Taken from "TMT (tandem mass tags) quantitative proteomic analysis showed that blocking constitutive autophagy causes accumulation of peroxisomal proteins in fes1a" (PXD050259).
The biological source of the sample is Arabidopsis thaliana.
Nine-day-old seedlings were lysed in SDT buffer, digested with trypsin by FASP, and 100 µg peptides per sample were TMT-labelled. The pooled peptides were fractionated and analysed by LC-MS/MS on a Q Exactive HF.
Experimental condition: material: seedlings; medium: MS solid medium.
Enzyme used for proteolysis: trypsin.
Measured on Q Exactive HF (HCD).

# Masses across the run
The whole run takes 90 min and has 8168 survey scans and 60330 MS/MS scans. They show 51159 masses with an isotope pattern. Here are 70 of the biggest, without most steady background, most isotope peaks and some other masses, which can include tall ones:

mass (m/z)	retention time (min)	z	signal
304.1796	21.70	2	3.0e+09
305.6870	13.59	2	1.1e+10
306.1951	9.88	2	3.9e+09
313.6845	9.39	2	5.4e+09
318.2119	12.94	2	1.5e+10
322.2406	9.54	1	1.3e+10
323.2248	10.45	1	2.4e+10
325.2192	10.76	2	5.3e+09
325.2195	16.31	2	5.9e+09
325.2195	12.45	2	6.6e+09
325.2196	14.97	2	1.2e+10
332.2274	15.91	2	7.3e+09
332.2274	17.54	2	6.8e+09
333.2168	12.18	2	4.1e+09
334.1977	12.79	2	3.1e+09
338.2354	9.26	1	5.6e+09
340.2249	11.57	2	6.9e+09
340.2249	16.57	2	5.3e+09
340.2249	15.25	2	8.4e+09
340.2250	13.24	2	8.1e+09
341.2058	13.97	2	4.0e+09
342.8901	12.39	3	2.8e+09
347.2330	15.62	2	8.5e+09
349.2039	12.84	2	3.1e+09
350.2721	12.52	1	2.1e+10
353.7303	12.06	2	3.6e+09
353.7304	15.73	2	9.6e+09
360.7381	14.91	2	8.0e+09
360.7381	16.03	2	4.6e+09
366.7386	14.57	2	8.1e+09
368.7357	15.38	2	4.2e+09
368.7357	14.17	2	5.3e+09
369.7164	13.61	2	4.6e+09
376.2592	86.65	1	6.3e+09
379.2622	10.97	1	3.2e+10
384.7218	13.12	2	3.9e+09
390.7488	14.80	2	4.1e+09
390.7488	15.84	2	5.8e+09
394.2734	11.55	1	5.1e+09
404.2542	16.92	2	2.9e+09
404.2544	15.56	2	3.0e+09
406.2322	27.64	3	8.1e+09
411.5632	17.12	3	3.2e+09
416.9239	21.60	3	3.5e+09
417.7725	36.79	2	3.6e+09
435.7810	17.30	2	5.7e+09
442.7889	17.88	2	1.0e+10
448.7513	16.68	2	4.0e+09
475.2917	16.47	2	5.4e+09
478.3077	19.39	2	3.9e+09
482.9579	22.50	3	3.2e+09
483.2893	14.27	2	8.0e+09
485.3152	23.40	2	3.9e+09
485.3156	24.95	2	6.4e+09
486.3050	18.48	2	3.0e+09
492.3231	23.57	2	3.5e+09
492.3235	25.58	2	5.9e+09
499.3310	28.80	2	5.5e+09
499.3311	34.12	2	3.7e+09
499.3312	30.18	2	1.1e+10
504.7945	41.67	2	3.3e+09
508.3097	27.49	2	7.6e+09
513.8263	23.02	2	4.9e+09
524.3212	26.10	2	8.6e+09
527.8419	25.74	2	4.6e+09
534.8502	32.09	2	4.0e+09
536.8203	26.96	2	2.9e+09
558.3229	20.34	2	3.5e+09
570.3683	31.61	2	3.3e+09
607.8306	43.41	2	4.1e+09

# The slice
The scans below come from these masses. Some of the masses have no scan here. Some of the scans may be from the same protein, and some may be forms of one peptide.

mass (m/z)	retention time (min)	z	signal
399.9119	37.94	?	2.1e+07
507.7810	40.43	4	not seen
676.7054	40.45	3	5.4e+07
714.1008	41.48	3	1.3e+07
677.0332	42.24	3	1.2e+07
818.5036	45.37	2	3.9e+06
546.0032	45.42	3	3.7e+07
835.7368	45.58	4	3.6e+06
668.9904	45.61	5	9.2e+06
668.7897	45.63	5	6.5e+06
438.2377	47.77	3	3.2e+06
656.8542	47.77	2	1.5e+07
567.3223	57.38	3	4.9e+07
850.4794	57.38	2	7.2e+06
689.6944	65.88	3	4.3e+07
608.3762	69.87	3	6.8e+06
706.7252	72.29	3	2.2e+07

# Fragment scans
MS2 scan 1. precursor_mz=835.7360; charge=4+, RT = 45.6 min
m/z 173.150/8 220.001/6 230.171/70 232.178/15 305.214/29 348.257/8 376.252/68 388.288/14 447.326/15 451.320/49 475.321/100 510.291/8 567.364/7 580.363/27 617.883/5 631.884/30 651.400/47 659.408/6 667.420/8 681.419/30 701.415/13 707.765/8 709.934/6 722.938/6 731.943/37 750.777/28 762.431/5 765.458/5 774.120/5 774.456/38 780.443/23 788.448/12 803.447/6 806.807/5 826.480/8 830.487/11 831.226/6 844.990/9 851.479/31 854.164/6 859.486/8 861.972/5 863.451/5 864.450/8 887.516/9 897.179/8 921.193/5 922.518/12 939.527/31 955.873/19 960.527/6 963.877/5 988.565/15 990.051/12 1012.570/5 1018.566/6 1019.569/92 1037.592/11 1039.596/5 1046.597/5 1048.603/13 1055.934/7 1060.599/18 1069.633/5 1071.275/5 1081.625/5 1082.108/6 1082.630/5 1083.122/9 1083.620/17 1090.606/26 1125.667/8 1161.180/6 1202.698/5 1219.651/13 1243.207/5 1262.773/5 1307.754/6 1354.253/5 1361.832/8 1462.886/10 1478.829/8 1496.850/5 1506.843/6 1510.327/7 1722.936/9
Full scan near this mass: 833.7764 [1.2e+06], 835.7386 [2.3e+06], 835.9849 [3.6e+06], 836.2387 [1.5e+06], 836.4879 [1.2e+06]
Fragment matches:
- b2, 475.321
- y7, 1019.569
- b1, 376.252
- y1, 451.320
- y3, 651.400
- b13^3, 774.456
- b8^2, 731.943
- y12^2, 939.527
- y5, 851.479
- b6^2, 631.884
- b7^2, 681.419
- cleaved tag, 305.214
- b12^3, 750.777
- y2, 580.363
- y8, 1090.606
- y4, 780.443
- y18^3, 955.873
- a2, 447.326
- internal PEK(+304.21)EVT, 988.565
- b4, 701.415
- y9, 1219.651
- y13^2, 990.051
- y6, 922.518
- internal PEK(+304.21)E, 788.448
- b15^3, 830.487
- b8, 1462.886
- internal PEK(+304.21)EV, 887.516
- b10^2, 844.990
- b17^3, 897.179
- internal PEK(+304.21)EA, 859.486
- b12^2, 1125.667
- y7^2, 510.291
- y10^2, 826.480
- a1, 348.257
- b11^3, 707.765
- b7, 1361.832
- b5^2, 567.364
- b16^3, 854.164
- b13^2, 1161.180
- b8-H2O^2, 722.938
- internal PEK(+304.21), 659.408
- prec-H2O^4, 831.226
- b19^3, 963.877
- y4-H2O, 762.431
- b6, 1262.773
- b14^3, 806.807
Assignment: (+304.21)-AVPEK(+304.21)EVTPEK(+304.21)EAPAAEAEK(+304.21) (almost certain)
Protein: Patellin-1 (PATL1, Q56WK6)

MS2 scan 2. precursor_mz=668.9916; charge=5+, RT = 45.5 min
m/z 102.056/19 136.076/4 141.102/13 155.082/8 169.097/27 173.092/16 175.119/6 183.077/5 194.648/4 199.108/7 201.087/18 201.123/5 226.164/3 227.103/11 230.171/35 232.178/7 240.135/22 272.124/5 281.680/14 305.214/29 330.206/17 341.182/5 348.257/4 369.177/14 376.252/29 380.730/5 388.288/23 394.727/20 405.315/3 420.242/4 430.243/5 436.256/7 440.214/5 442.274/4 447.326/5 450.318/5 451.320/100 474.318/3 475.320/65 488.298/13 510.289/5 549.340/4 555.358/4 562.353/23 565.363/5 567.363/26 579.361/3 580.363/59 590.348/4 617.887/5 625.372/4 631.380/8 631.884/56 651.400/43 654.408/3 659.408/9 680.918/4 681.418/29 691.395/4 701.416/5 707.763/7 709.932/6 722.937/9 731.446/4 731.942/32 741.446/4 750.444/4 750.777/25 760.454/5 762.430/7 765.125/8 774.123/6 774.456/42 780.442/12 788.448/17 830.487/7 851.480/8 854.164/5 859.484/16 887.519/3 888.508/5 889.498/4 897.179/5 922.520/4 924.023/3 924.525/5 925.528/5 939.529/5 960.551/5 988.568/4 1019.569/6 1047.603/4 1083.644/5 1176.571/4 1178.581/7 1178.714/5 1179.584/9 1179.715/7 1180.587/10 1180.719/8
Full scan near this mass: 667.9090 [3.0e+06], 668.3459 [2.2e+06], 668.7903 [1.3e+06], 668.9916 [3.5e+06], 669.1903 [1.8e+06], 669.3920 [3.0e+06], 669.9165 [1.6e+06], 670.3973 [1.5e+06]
Fragment matches:
- y1, 451.320
- b2, 475.320
- y2, 580.363
- b6^2, 631.884
- y3, 651.400
- b13^3, 774.456
- b8^2, 731.942
- b7^2, 681.418
- cleaved tag, 305.214
- b1, 376.252
- internal AP, 169.097
- b5^2, 567.363
- b12^3, 750.777
- y2-H2O, 562.353
- internal APA, 240.135
- E immonium, 102.056
- internal EA, 201.087
- internal PEK(+304.21)E, 788.448
- internal EA-CO, 173.092
- internal PEK(+304.21)EA, 859.484
- internal EAPA, 369.177
- y2-H2O^2, 281.680
- internal AP-CO, 141.102
- y4, 780.442
- internal PE, 227.103
- b8-H2O^2, 722.937
- internal PEK(+304.21), 659.408
- y5, 851.480
- y4-H2O, 762.430
- b11^3, 707.763
- internal TP, 199.108
- b15^3, 830.487
- y7, 1019.569
- internal TPEK(+304.21), 760.454
- b17^3, 897.179
- internal PAAEA, 440.214
- internal EA-H2O, 183.077
- internal AAE, 272.124
- b16^3, 854.164
- b4, 701.416
- internal VT, 201.123
- y12^2, 939.529
- y7^2, 510.289
- a2, 447.326
- y6, 922.520
- internal EK(+304.21)E, 691.395
- a1, 348.257
- internal PEK(+304.21)EVT, 988.568
- y1^2, 226.164
- internal PEK(+304.21)EV, 887.519
Assignment: (+304.21)-AVPEK(+304.21)EVTPEK(+304.21)EAPAAEAEK(+304.21) as its M+1 isotope (almost certain)
Protein: Patellin-1 (PATL1, Q56WK6)

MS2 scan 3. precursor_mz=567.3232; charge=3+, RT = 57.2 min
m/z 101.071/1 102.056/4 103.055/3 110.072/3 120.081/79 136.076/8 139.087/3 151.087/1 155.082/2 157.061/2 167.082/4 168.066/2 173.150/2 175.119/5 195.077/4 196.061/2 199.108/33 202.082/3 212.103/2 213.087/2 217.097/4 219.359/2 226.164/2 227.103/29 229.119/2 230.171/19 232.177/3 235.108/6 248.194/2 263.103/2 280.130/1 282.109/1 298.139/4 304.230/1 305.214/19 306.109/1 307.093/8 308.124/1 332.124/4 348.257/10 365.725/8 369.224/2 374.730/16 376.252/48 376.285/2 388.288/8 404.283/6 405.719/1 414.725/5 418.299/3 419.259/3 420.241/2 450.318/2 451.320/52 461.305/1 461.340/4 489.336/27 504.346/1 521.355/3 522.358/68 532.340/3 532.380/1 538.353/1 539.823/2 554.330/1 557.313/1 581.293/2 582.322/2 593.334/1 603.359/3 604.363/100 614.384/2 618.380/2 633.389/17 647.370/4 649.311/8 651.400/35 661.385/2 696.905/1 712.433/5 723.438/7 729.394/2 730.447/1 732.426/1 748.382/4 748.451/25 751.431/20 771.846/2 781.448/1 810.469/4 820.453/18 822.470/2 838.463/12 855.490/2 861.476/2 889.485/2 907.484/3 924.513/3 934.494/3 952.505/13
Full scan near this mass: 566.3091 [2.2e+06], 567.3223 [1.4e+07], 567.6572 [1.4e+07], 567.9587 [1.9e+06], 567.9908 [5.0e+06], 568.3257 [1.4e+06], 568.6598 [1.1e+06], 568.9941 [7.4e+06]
Fragment matches:
- b3, 604.363
- F immonium, 120.081
- y2, 522.358
- y1, 451.320
- b1, 376.252
- y3, 651.400
- internal PE-CO, 199.108
- internal PE, 227.103
- b2, 489.336
- y4, 748.451
- b4, 751.431
- cleaved tag, 305.214
- b5-H2O, 820.453
- y3-H2O, 633.389
- y4^2, 374.730
- b6, 952.505
- b5, 838.463
- a1, 348.257
- y4-H2O^2, 365.725
- a4, 723.438
- internal FS, 235.108
- E immonium, 102.056
- internal PEA, 298.139
- internal FS-H2O, 217.097
- a5, 810.469
- a2, 461.340
- a6, 924.513
- b6-H2O, 934.494
- internal SN, 202.082
- internal ID, 229.119
- internal DF, 263.103
- internal NP, 212.103
- y1^2, 226.164
- internal PEA-H2O, 280.130
- y4-H2O, 730.447
- y2-H2O, 504.346
Assignment: (+304.21)-AIDFSNPEAK(+304.21) (almost certain)
Protein: Patellin-1 (PATL1, Q56WK6)

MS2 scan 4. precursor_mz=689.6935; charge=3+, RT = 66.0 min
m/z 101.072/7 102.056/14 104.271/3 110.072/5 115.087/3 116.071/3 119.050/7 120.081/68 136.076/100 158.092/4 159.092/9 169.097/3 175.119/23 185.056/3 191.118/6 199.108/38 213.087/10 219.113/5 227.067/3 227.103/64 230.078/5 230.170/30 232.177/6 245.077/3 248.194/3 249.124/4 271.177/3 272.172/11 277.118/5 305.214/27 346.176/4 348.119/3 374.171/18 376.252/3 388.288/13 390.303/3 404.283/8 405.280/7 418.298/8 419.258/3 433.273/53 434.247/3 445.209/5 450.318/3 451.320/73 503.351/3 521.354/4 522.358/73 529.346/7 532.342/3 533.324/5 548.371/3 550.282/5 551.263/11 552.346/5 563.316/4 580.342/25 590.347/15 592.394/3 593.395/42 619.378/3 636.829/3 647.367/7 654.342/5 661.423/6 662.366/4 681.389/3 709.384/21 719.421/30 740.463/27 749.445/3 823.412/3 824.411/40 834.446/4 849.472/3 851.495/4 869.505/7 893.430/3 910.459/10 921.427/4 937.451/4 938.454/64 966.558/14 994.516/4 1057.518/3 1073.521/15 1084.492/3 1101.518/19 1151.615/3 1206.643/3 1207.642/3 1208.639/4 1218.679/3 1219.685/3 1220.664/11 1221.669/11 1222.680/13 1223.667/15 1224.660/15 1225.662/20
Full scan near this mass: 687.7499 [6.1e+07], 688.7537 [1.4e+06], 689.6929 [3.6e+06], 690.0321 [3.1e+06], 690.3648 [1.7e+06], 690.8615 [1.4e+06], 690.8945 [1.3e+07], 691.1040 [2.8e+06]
Fragment matches:
- Y immonium, 136.076
- y2, 522.358
- y1, 451.320
- F immonium, 120.081
- b5, 938.454
- internal PE, 227.103
- b1, 433.273
- y3, 593.395
- b4, 824.411
- internal PE-CO, 199.108
- cleaved tag, 305.214
- y4, 740.463
- b2, 580.342
- b3, 709.384
- y8-H2O, 1225.662
- b6, 1101.518
- internal PEF, 374.171
- a6, 1073.521
- y6, 966.558
- E immonium, 102.056
- a5, 910.459
- y5, 869.505
- a1, 405.280
- Q immonium, 101.072
- internal FA-CO, 191.118
- a2, 552.346
- internal DN, 230.078
- internal FA, 219.113
- internal FE, 277.118
- internal PEFA, 445.209
- internal FE-CO, 249.124
- y5-H2O, 851.495
- b5-NH3, 921.427
- b2-NH3, 563.316
- internal ED-H2O, 227.067
- b6-NH3, 1084.492
- a3, 681.389
- internal ED, 245.077
Assignment: (+304.21)-QFEDNYPEFAAK(+304.21) (almost certain)
Protein: Patellin-1 (PATL1, Q56WK6)

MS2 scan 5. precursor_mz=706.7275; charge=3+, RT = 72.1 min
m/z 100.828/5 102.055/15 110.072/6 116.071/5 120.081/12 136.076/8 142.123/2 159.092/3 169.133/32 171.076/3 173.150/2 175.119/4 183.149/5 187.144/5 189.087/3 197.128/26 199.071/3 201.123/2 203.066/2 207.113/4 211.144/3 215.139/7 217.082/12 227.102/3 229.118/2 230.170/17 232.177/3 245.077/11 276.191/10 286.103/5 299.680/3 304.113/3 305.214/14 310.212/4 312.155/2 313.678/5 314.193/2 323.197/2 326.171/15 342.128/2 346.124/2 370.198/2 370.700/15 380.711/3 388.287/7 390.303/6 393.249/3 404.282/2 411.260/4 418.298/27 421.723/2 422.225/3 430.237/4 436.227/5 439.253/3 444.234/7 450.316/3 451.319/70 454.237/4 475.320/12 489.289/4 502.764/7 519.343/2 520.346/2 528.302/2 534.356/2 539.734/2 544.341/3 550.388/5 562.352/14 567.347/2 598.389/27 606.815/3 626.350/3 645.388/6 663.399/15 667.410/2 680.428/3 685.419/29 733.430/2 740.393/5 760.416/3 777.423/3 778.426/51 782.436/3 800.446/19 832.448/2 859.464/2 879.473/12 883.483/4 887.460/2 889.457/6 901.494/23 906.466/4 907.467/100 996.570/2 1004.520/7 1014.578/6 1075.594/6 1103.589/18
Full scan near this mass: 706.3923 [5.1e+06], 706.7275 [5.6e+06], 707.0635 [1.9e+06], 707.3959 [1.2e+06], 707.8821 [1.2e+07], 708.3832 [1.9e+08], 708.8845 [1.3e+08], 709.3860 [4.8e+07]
Fragment matches:
- b6, 907.467
- y1, 451.319
- b5, 778.426
- internal PV-CO, 169.133
- y3, 685.419
- y2, 598.389
- b1, 418.298
- internal PV, 197.128
- y5, 901.494
- y4, 800.446
- b8, 1103.589
- internal EPV, 326.171
- E immonium, 102.055
- b4, 663.399
- b3, 562.352
- cleaved tag, 305.214
- a6, 879.473
- internal TD, 217.082
- F immonium, 120.081
- b2, 475.320
- internal DE, 245.077
- b7, 1004.520
- internal IT, 215.139
- a1, 390.303
- y6, 1014.578
- b4-H2O, 645.388
- b6-H2O, 889.457
- a8, 1075.594
- internal STD-H2O, 286.103
- internal IT-CO, 187.144
- internal PVI, 310.212
- y5-H2O, 883.483
- internal PVIT, 411.260
- internal STD, 304.113
- internal ST, 189.087
- y4-H2O, 782.436
- internal ST-H2O, 171.076
- internal TD-H2O, 199.071
- b3-H2O, 544.341
- internal EP, 227.102
- internal EPVI, 439.253
- b5-H2O, 760.416
- internal DS, 203.066
- internal DEP, 342.128
- internal TDE, 346.124
- a3, 534.356
- y6-H2O, 996.570
- y3-H2O, 667.410
Assignment: (+304.21)-IGSTDEPVITDSFK(+304.21) as its M+1 isotope (almost certain)
Protein: Patellin-1 (PATL1, Q56WK6)

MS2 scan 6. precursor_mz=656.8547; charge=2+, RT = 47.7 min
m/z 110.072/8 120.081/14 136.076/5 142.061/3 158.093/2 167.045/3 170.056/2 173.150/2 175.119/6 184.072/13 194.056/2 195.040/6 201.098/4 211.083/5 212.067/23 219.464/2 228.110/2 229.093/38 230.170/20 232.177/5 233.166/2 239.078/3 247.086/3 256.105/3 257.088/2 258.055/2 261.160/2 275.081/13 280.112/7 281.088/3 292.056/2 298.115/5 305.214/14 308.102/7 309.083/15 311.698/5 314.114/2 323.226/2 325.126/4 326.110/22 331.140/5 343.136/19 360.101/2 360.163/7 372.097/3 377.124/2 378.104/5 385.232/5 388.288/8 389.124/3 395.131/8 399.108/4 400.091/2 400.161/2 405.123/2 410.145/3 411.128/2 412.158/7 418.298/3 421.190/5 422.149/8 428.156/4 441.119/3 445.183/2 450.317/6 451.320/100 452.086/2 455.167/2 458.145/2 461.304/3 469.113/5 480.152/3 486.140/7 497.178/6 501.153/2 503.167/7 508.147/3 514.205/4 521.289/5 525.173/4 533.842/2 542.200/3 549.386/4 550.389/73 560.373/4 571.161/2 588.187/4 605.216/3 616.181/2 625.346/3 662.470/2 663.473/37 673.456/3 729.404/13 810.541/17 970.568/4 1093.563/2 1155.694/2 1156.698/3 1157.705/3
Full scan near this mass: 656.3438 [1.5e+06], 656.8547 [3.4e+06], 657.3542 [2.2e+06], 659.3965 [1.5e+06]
Fragment matches:
- y1, 451.320
- y2, 550.389
- b2, 229.093
- y3, 663.473
- b2-NH3, 212.067
- b3-NH3, 326.110
- b3, 343.136
- y4, 810.541
- F immonium, 120.081
- cleaved tag, 305.214
- internal NC(+57.02), 275.081
- internal NC(+57.02)F, 422.149
- b4, 503.167
- b4-NH3, 486.140
- internal C(+57.02)FL, 421.190
- b2-H2O, 211.083
- b3-H2O, 325.126
- a2, 201.098
- y5, 970.568
- internal NNC(+57.02), 389.124
- internal NC(+57.02)-CO, 247.086
- internal FL-CO, 233.166
- internal FL, 261.160
Assignment: NNNC(+57.02)FLVK(+304.21) (almost certain)
Protein: Large ribosomal subunit protein eL28z (RPL28A, O82204)

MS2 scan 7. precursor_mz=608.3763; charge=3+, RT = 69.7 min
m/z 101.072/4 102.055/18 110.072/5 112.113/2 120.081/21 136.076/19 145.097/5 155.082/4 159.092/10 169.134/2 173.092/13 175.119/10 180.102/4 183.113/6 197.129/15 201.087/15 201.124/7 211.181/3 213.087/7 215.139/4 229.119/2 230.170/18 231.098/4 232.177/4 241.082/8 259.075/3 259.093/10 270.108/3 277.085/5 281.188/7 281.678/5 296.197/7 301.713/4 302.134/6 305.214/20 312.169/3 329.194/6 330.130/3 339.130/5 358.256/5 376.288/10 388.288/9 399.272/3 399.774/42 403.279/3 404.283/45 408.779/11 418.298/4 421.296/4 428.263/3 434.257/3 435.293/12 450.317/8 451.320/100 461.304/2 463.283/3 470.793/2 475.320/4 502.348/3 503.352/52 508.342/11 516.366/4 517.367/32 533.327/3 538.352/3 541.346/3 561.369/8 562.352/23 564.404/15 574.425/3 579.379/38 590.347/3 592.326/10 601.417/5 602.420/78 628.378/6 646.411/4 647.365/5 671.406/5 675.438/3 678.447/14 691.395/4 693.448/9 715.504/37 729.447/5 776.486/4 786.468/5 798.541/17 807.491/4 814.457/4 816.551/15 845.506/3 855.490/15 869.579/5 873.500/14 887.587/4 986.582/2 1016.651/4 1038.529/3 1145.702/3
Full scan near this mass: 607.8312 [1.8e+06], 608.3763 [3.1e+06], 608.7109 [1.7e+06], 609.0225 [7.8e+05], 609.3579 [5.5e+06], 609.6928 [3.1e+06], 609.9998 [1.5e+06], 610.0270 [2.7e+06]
Fragment matches:
- y1, 451.320
- b3, 602.420
- b2, 503.352
- b1, 404.283
- y2, 579.379
- b4, 715.504
- y2-NH3, 562.352
- cleaved tag, 305.214
- E immonium, 102.055
- b5-H2O, 798.541
- internal LT-H2O, 197.129
- internal AE, 201.087
- b5, 816.551
- y3, 678.447
- internal TA, 173.092
- internal EE, 259.093
- a1, 376.288
- y2-H2O, 561.369
- internal EE-H2O, 241.082
- internal EV-CO, 201.124
- internal TAE, 302.134
- y2-NH3^2, 281.678
- b6-H2O, 869.579
- internal TA-CO, 145.097
- internal EE-CO, 231.098
- y4, 807.491
- Q immonium, 101.072
- internal LT, 215.139
- b6, 887.587
- internal TA-H2O, 155.082
- internal AEE, 330.130
- a3, 574.425
- internal EV, 229.119
Assignment: (+304.21)-VVVLTAEEVQK(+304.21) (almost certain)
Protein: Patellin-1 (PATL1, Q56WK6)

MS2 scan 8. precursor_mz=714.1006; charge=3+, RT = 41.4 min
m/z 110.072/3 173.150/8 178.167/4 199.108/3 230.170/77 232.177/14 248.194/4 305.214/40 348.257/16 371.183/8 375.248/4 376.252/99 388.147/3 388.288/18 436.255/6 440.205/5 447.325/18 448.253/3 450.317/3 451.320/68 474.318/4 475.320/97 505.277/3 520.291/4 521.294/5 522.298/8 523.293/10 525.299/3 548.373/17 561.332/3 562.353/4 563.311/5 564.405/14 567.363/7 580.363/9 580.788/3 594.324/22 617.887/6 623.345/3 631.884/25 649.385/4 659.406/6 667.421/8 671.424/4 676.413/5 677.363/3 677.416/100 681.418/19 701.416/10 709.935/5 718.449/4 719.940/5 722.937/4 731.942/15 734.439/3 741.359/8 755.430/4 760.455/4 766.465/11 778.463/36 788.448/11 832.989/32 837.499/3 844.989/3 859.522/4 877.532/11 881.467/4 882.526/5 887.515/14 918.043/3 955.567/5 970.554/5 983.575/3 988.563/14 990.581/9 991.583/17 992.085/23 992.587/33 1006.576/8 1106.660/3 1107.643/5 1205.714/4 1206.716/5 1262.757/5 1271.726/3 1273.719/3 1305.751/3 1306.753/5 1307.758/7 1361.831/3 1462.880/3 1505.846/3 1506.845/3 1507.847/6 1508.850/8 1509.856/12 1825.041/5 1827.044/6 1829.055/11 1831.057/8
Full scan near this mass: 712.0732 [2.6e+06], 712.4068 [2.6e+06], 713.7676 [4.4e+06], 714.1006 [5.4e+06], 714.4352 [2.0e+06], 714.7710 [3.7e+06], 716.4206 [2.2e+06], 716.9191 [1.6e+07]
Fragment matches:
- y3, 677.416
- b1, 376.252
- b2, 475.320
- y1, 451.320
- cleaved tag, 305.214
- y4, 778.463
- y9^2, 832.989
- b6^2, 631.884
- b7^2, 681.418
- a2, 447.325
- a1, 348.257
- b8^2, 731.942
- y6-H2O, 988.563
- internal PEK(+304.21)EV, 887.515
- internal PEK(+304.21)E, 788.448
- y5, 877.532
- b4, 701.416
- y2, 580.363
- y6, 1006.576
- b5^2, 567.363
- y3-H2O, 659.406
- y10^2, 882.526
- y7^2, 719.940
- b6, 1262.757
- b8-H2O^2, 722.937
- y5-H2O, 859.522
- y4-H2O, 760.455
- y2-H2O, 562.353
- b8, 1462.880
- b10^2, 844.989
- b7, 1361.831
- internal TP, 199.108
Assignment: (+304.21)-AVPEK(+304.21)EVTPEK(+304.21) as its M+1 isotope (almost certain)
Protein: Patellin-1 (PATL1, Q56WK6)

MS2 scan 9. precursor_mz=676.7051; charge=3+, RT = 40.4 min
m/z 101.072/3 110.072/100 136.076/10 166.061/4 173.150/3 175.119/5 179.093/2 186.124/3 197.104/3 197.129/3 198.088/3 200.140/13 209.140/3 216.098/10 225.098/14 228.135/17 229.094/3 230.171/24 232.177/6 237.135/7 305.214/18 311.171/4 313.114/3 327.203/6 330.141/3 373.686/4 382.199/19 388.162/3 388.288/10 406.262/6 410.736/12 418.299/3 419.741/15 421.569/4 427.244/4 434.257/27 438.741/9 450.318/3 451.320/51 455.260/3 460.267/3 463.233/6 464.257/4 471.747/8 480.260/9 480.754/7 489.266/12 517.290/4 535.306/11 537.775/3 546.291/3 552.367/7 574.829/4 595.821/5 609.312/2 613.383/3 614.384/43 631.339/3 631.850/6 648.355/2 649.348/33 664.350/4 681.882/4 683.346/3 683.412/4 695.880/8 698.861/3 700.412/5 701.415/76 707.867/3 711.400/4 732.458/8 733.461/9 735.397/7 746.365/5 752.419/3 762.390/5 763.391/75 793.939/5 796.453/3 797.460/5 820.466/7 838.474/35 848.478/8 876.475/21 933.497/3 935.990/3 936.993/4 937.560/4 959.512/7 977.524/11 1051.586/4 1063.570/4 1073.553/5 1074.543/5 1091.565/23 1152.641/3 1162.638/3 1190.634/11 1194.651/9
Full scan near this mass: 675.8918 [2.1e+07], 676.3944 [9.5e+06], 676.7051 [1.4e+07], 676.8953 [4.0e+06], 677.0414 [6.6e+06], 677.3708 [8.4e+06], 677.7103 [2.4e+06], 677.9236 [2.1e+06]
Fragment matches:
- H immonium, 110.072
- y3, 701.415
- b4, 763.391
- y1, 451.320
- y2, 614.384
- y4, 838.474
- b3, 649.348
- b1, 434.257
- b7, 1091.565
- b5, 876.475
- cleaved tag, 305.214
- internal NL, 228.135
- y4^2, 419.741
- internal HS, 225.098
- internal NL-CO, 200.140
- y4-H2O^2, 410.736
- b8, 1190.634
- b6, 977.524
- b2, 535.306
- Y immonium, 136.076
- internal TN, 216.098
- a5, 848.478
- a4, 735.397
- b6-H2O, 959.512
- internal VH, 237.135
- y4-H2O, 820.466
- a1, 406.262
- b7-NH3, 1074.543
- b7-H2O, 1073.553
- b4-NH3, 746.365
- y6, 1051.586
- a7, 1063.570
- b2-H2O, 517.290
- b9^2, 664.350
- y7, 1152.641
- internal VH-CO, 209.140
- a8, 1162.638
- internal HS-CO, 197.104
- internal NN, 229.094
- y5-H2O^2, 460.267
- internal TNN, 330.141
- b10^2, 707.867
- internal HSY, 388.162
- b10-H2O^2, 698.861
- internal TN-H2O, 198.088
- b3-H2O, 631.339
Assignment: (+304.21)-ETNNLTNVHSYK(+304.21) (almost certain)
Protein: Large ribosomal subunit protein eL28z (RPL28A, O82204)

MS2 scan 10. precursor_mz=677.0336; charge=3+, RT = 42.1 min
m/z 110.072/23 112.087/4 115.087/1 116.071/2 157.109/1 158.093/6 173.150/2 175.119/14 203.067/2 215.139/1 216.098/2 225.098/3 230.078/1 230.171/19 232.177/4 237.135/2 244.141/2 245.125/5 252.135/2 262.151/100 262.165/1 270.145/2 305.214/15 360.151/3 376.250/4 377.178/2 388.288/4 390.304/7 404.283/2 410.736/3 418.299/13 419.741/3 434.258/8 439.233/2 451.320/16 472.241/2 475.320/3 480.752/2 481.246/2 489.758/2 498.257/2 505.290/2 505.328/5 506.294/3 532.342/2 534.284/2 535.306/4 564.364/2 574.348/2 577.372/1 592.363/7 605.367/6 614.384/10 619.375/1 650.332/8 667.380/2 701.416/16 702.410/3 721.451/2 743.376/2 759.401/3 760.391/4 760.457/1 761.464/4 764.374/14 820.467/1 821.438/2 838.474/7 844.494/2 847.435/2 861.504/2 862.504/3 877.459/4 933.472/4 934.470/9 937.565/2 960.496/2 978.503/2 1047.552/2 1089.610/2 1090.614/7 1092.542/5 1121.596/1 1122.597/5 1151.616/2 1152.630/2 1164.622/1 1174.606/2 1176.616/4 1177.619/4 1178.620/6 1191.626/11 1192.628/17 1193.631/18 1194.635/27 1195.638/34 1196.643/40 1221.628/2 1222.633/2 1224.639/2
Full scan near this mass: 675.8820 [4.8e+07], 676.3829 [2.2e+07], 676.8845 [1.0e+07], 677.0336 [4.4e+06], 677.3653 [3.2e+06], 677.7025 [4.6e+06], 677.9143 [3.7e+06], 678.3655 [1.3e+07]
Compared with scan 9, this peptide measures about 0.99 Da heavier. The peaks in common include scan 9's b1, b2, y1, y2, y3, y4, y4^2 and y7. Shifted by that mass: that scan's b3 to 650.332, b4 to 764.374, b5 to 877.459, b6 to 978.503, b7 to 1092.542.
Fragment matches:
- H immonium, 110.072
- y3, 701.416
- y1, 451.320
- cleaved tag, 305.214
- b4, 764.374
- b8, 1191.626
- y2, 614.384
- b3, 650.332
- b1, 434.258
- y4, 838.474
- b7, 1092.542
- b2, 535.306
- b5, 877.459
- y4^2, 419.741
- y4-H2O^2, 410.736
- b6-H2O, 960.496
- y7, 1152.630
- b6, 978.503
- y4-H2O, 820.467
Assignment: (+304.21)-ETN(+0.98)NLTNVHSYK(+304.21) (highly likely)
Protein: Large ribosomal subunit protein eL28z (RPL28A, O82204)

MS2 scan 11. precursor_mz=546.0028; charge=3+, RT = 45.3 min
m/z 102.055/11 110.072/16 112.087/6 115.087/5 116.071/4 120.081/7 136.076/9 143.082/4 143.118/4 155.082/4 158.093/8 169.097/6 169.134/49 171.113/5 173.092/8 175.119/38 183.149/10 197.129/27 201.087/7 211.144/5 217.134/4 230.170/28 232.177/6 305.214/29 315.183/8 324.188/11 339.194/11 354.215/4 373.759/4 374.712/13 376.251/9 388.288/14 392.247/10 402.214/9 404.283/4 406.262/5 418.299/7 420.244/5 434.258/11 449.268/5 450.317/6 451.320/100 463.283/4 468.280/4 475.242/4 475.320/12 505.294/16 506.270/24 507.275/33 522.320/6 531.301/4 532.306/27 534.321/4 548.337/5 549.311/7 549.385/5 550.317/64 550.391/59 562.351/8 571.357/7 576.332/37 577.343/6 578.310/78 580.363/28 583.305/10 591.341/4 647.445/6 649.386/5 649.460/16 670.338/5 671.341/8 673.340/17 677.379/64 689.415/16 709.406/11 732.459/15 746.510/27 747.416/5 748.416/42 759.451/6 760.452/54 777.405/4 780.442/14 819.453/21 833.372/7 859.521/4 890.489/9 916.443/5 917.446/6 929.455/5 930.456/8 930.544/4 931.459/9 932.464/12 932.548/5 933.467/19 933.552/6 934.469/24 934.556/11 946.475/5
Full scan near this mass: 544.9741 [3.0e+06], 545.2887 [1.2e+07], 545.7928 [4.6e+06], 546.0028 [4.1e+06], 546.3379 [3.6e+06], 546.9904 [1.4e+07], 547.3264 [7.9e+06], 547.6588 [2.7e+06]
Fragment matches:
- y1, 451.320
- b3, 578.310
- a3, 550.317
- b4, 677.379
- y2, 550.391
- b5, 748.416
- cleaved tag, 305.214
- y4, 746.510
- b6, 819.453
- y3, 649.460
- b1, 392.247
- b7, 890.489
- a4, 649.386
- b2, 463.283
- y4^2, 373.759
Assignment: (+304.21)-SADVAAAPVVK(+304.21) (almost certain)
Protein: Patellin-1 (PATL1, Q56WK6)
Another precursor seems to contribute: (+304.21)-SGTPLVAEEK(+304.21) (3+), giving b2 449.268, y2 580.363, y3 709.406, b5 760.452, y4 780.442, b6 859.521

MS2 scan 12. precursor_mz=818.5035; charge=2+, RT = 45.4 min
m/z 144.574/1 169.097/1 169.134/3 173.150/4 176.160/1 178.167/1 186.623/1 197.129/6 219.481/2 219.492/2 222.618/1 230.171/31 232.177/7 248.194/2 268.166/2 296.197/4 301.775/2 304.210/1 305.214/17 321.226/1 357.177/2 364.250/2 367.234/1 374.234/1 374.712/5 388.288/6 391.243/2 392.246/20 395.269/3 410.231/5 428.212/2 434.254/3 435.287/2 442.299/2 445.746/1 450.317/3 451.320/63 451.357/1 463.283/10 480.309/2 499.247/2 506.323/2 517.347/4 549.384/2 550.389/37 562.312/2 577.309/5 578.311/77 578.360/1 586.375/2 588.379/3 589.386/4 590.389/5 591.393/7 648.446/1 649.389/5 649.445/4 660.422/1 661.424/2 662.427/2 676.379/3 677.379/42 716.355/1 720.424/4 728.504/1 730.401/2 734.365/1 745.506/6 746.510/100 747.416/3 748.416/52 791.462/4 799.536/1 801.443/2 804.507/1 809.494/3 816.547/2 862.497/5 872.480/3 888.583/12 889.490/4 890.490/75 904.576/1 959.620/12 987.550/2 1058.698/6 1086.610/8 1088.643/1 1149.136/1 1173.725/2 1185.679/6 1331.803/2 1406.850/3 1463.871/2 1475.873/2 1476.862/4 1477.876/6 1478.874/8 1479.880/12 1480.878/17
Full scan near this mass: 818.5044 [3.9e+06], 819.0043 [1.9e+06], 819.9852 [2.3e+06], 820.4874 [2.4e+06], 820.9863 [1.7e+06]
Same neutral mass as scan 11, in a different charge state and at about the same time. The peaks in common include scan 11's b2, b3, b4, b5, b7, y1, y2 and y4.
Fragment matches:
- y4, 746.510
- b3, 578.311
- b7, 890.490
- y1, 451.320
- b5, 748.416
- b4, 677.379
- y2, 550.389
- b1, 392.246
- cleaved tag, 305.214
- y7, 959.620
- y6, 888.583
- b2, 463.283
- b9, 1086.610
- y8, 1058.698
- b10, 1185.679
- internal PV, 197.129
- a7, 862.497
- a5, 720.424
- internal PVV, 296.197
- b7-H2O, 872.480
- internal PV-CO, 169.134
- prec-H2O^2, 809.494
- internal ADVA, 357.177
- a2, 435.287
- b8, 987.550
- a1, 364.250
- b6-H2O, 801.443
- y9, 1173.725
- internal APV, 268.166
- y7^2, 480.309
- b5-H2O, 730.401
- internal APVV, 367.234
- y9-H2O^2, 578.360
- internal AP, 169.097
- y4-H2O, 728.504
Assignment: (+304.21)-SADVAAAPVVK(+304.21) (almost certain)
Protein: Patellin-1 (PATL1, Q56WK6)

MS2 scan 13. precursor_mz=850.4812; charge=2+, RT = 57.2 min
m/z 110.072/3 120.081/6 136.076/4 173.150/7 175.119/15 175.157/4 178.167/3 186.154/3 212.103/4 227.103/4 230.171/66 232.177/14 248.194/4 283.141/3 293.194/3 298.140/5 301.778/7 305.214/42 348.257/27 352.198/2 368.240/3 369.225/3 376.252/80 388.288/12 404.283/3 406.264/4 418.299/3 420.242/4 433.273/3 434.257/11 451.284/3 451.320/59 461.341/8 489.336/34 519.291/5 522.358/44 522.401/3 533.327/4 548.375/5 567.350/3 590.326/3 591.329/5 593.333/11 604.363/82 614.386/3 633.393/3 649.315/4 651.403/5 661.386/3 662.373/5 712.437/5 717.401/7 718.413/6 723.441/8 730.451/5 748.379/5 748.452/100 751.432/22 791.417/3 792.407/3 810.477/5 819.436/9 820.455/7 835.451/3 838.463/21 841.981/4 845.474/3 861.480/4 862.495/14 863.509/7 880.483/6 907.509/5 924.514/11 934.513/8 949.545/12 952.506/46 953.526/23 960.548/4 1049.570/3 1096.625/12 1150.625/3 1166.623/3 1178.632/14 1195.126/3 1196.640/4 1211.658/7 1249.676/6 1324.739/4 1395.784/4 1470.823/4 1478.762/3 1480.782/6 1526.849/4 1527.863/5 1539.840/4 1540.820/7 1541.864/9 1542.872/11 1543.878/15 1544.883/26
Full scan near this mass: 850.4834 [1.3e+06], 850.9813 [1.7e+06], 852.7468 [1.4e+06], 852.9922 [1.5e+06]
Same neutral mass as scan 3, at another charge and at about the same time. Shared peaks include scan 3's b3, b4, b5, b6, y1, y2, y3 and y4.
Fragment matches:
- y4, 748.452
- b3, 604.363
- b1, 376.252
- y1, 451.320
- b6, 952.506
- y2, 522.358
- cleaved tag, 305.214
- b2, 489.336
- a1, 348.257
- b4, 751.432
- b5, 838.463
- y5, 862.495
- a6, 924.514
- a2, 461.341
- a4, 723.441
- b5-H2O, 820.455
- F immonium, 120.081
- internal PEA, 298.140
- y3, 651.403
- internal PE, 227.103
- internal NP, 212.103
- y5-NH3, 845.474
- y3-H2O, 633.393
Assignment: (+304.21)-AIDFSNPEAK(+304.21) (almost certain)
Protein: Patellin-1 (PATL1, Q56WK6)

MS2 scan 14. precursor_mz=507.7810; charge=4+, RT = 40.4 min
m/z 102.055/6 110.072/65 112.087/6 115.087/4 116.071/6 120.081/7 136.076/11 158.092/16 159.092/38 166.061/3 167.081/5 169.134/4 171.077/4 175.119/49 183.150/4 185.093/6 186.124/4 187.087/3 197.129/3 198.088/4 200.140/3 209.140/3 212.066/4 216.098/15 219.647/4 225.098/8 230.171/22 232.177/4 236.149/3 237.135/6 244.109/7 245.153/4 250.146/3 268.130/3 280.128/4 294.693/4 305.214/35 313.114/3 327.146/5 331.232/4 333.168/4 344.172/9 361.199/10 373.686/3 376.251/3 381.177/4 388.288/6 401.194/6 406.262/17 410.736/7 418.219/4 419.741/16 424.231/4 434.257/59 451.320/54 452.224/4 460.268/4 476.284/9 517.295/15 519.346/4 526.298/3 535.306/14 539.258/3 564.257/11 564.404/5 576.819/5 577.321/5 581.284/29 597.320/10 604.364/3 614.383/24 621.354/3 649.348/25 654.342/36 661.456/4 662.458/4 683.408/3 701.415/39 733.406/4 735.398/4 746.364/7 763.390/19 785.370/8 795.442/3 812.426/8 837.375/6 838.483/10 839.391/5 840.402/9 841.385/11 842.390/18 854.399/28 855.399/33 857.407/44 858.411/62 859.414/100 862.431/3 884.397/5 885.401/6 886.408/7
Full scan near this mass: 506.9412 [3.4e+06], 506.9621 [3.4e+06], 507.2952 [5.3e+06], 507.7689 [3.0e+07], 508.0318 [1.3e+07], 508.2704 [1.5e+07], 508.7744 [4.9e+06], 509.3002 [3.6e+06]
The same neutral mass as scan 9, at another charge and at about the same time. The peaks in common include that scan's b1, b2, b3, b4, y1, y2, y3 and y4^2.
Fragment matches:
- H immonium, 110.072
- b1, 434.257
- y1, 451.320
- y3, 701.415
- cleaved tag, 305.214
- b3, 649.348
- y2, 614.383
- b4, 763.390
- a1, 406.262
- y4^2, 419.741
- b2-H2O, 517.295
- b2, 535.306
- Y immonium, 136.076
- y4-H2O^2, 410.736
- b4-NH3, 746.364
- E immonium, 102.055
- y7^2+i, 577.321
- y7^2, 576.819
- a4, 735.398
- y5-H2O^2, 460.268
- internal TNVH, 452.224
- a3, 621.354
- y6^2, 526.298
- y3-H2O, 683.408
Assignment: (+304.21)-ETNNLTNVHSYK(+304.21) (almost certain)
Protein: Large ribosomal subunit protein eL28z (RPL28A, O82204)

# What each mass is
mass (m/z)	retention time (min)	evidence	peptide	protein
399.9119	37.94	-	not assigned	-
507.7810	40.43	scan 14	(+304.21)-ETNNLTNVHSYK(+304.21)	RPL28A
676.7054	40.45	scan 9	(+304.21)-ETNNLTNVHSYK(+304.21)	RPL28A
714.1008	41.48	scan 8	(+304.21)-AVPEK(+304.21)EVTPEK(+304.21) as its M+1 isotope	PATL1
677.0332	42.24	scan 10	(+304.21)-ETN(+0.98)NLTNVHSYK(+304.21)	RPL28A
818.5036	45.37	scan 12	(+304.21)-SADVAAAPVVK(+304.21)	PATL1
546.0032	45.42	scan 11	(+304.21)-SADVAAAPVVK(+304.21)	PATL1
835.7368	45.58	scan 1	(+304.21)-AVPEK(+304.21)EVTPEK(+304.21)EAPAAEAEK(+304.21)	PATL1
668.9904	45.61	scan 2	(+304.21)-AVPEK(+304.21)EVTPEK(+304.21)EAPAAEAEK(+304.21) as its M+1 isotope	PATL1
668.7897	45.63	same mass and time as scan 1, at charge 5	(+304.21)-AVPEK(+304.21)EVTPEK(+304.21)EAPAAEAEK(+304.21)	PATL1
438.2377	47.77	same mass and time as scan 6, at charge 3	NNNC(+57.02)FLVK(+304.21)	RPL28A
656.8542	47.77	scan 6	NNNC(+57.02)FLVK(+304.21)	RPL28A
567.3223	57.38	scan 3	(+304.21)-AIDFSNPEAK(+304.21)	PATL1
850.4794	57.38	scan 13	(+304.21)-AIDFSNPEAK(+304.21)	PATL1
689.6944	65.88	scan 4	(+304.21)-QFEDNYPEFAAK(+304.21)	PATL1
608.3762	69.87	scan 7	(+304.21)-VVVLTAEEVQK(+304.21)	PATL1
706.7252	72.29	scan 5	(+304.21)-IGSTDEPVITDSFK(+304.21) as its M+1 isotope	PATL1

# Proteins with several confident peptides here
- Scans 1, 2, 3, 4, 5, 7, 8, 11, 12 and 13: 7 peptides of Patellin-1 (PATL1, Q56WK6). These scans cover residues 9-19, 49-68, 84-94, 355-364, 394-405 and 532-545 of its 573 residues.
- Scans 6, 9, 10 and 14: 2 peptides of Large ribosomal subunit protein eL28z (RPL28A, O82204). These scans cover residues 15-22 and 36-47 of its 143 residues.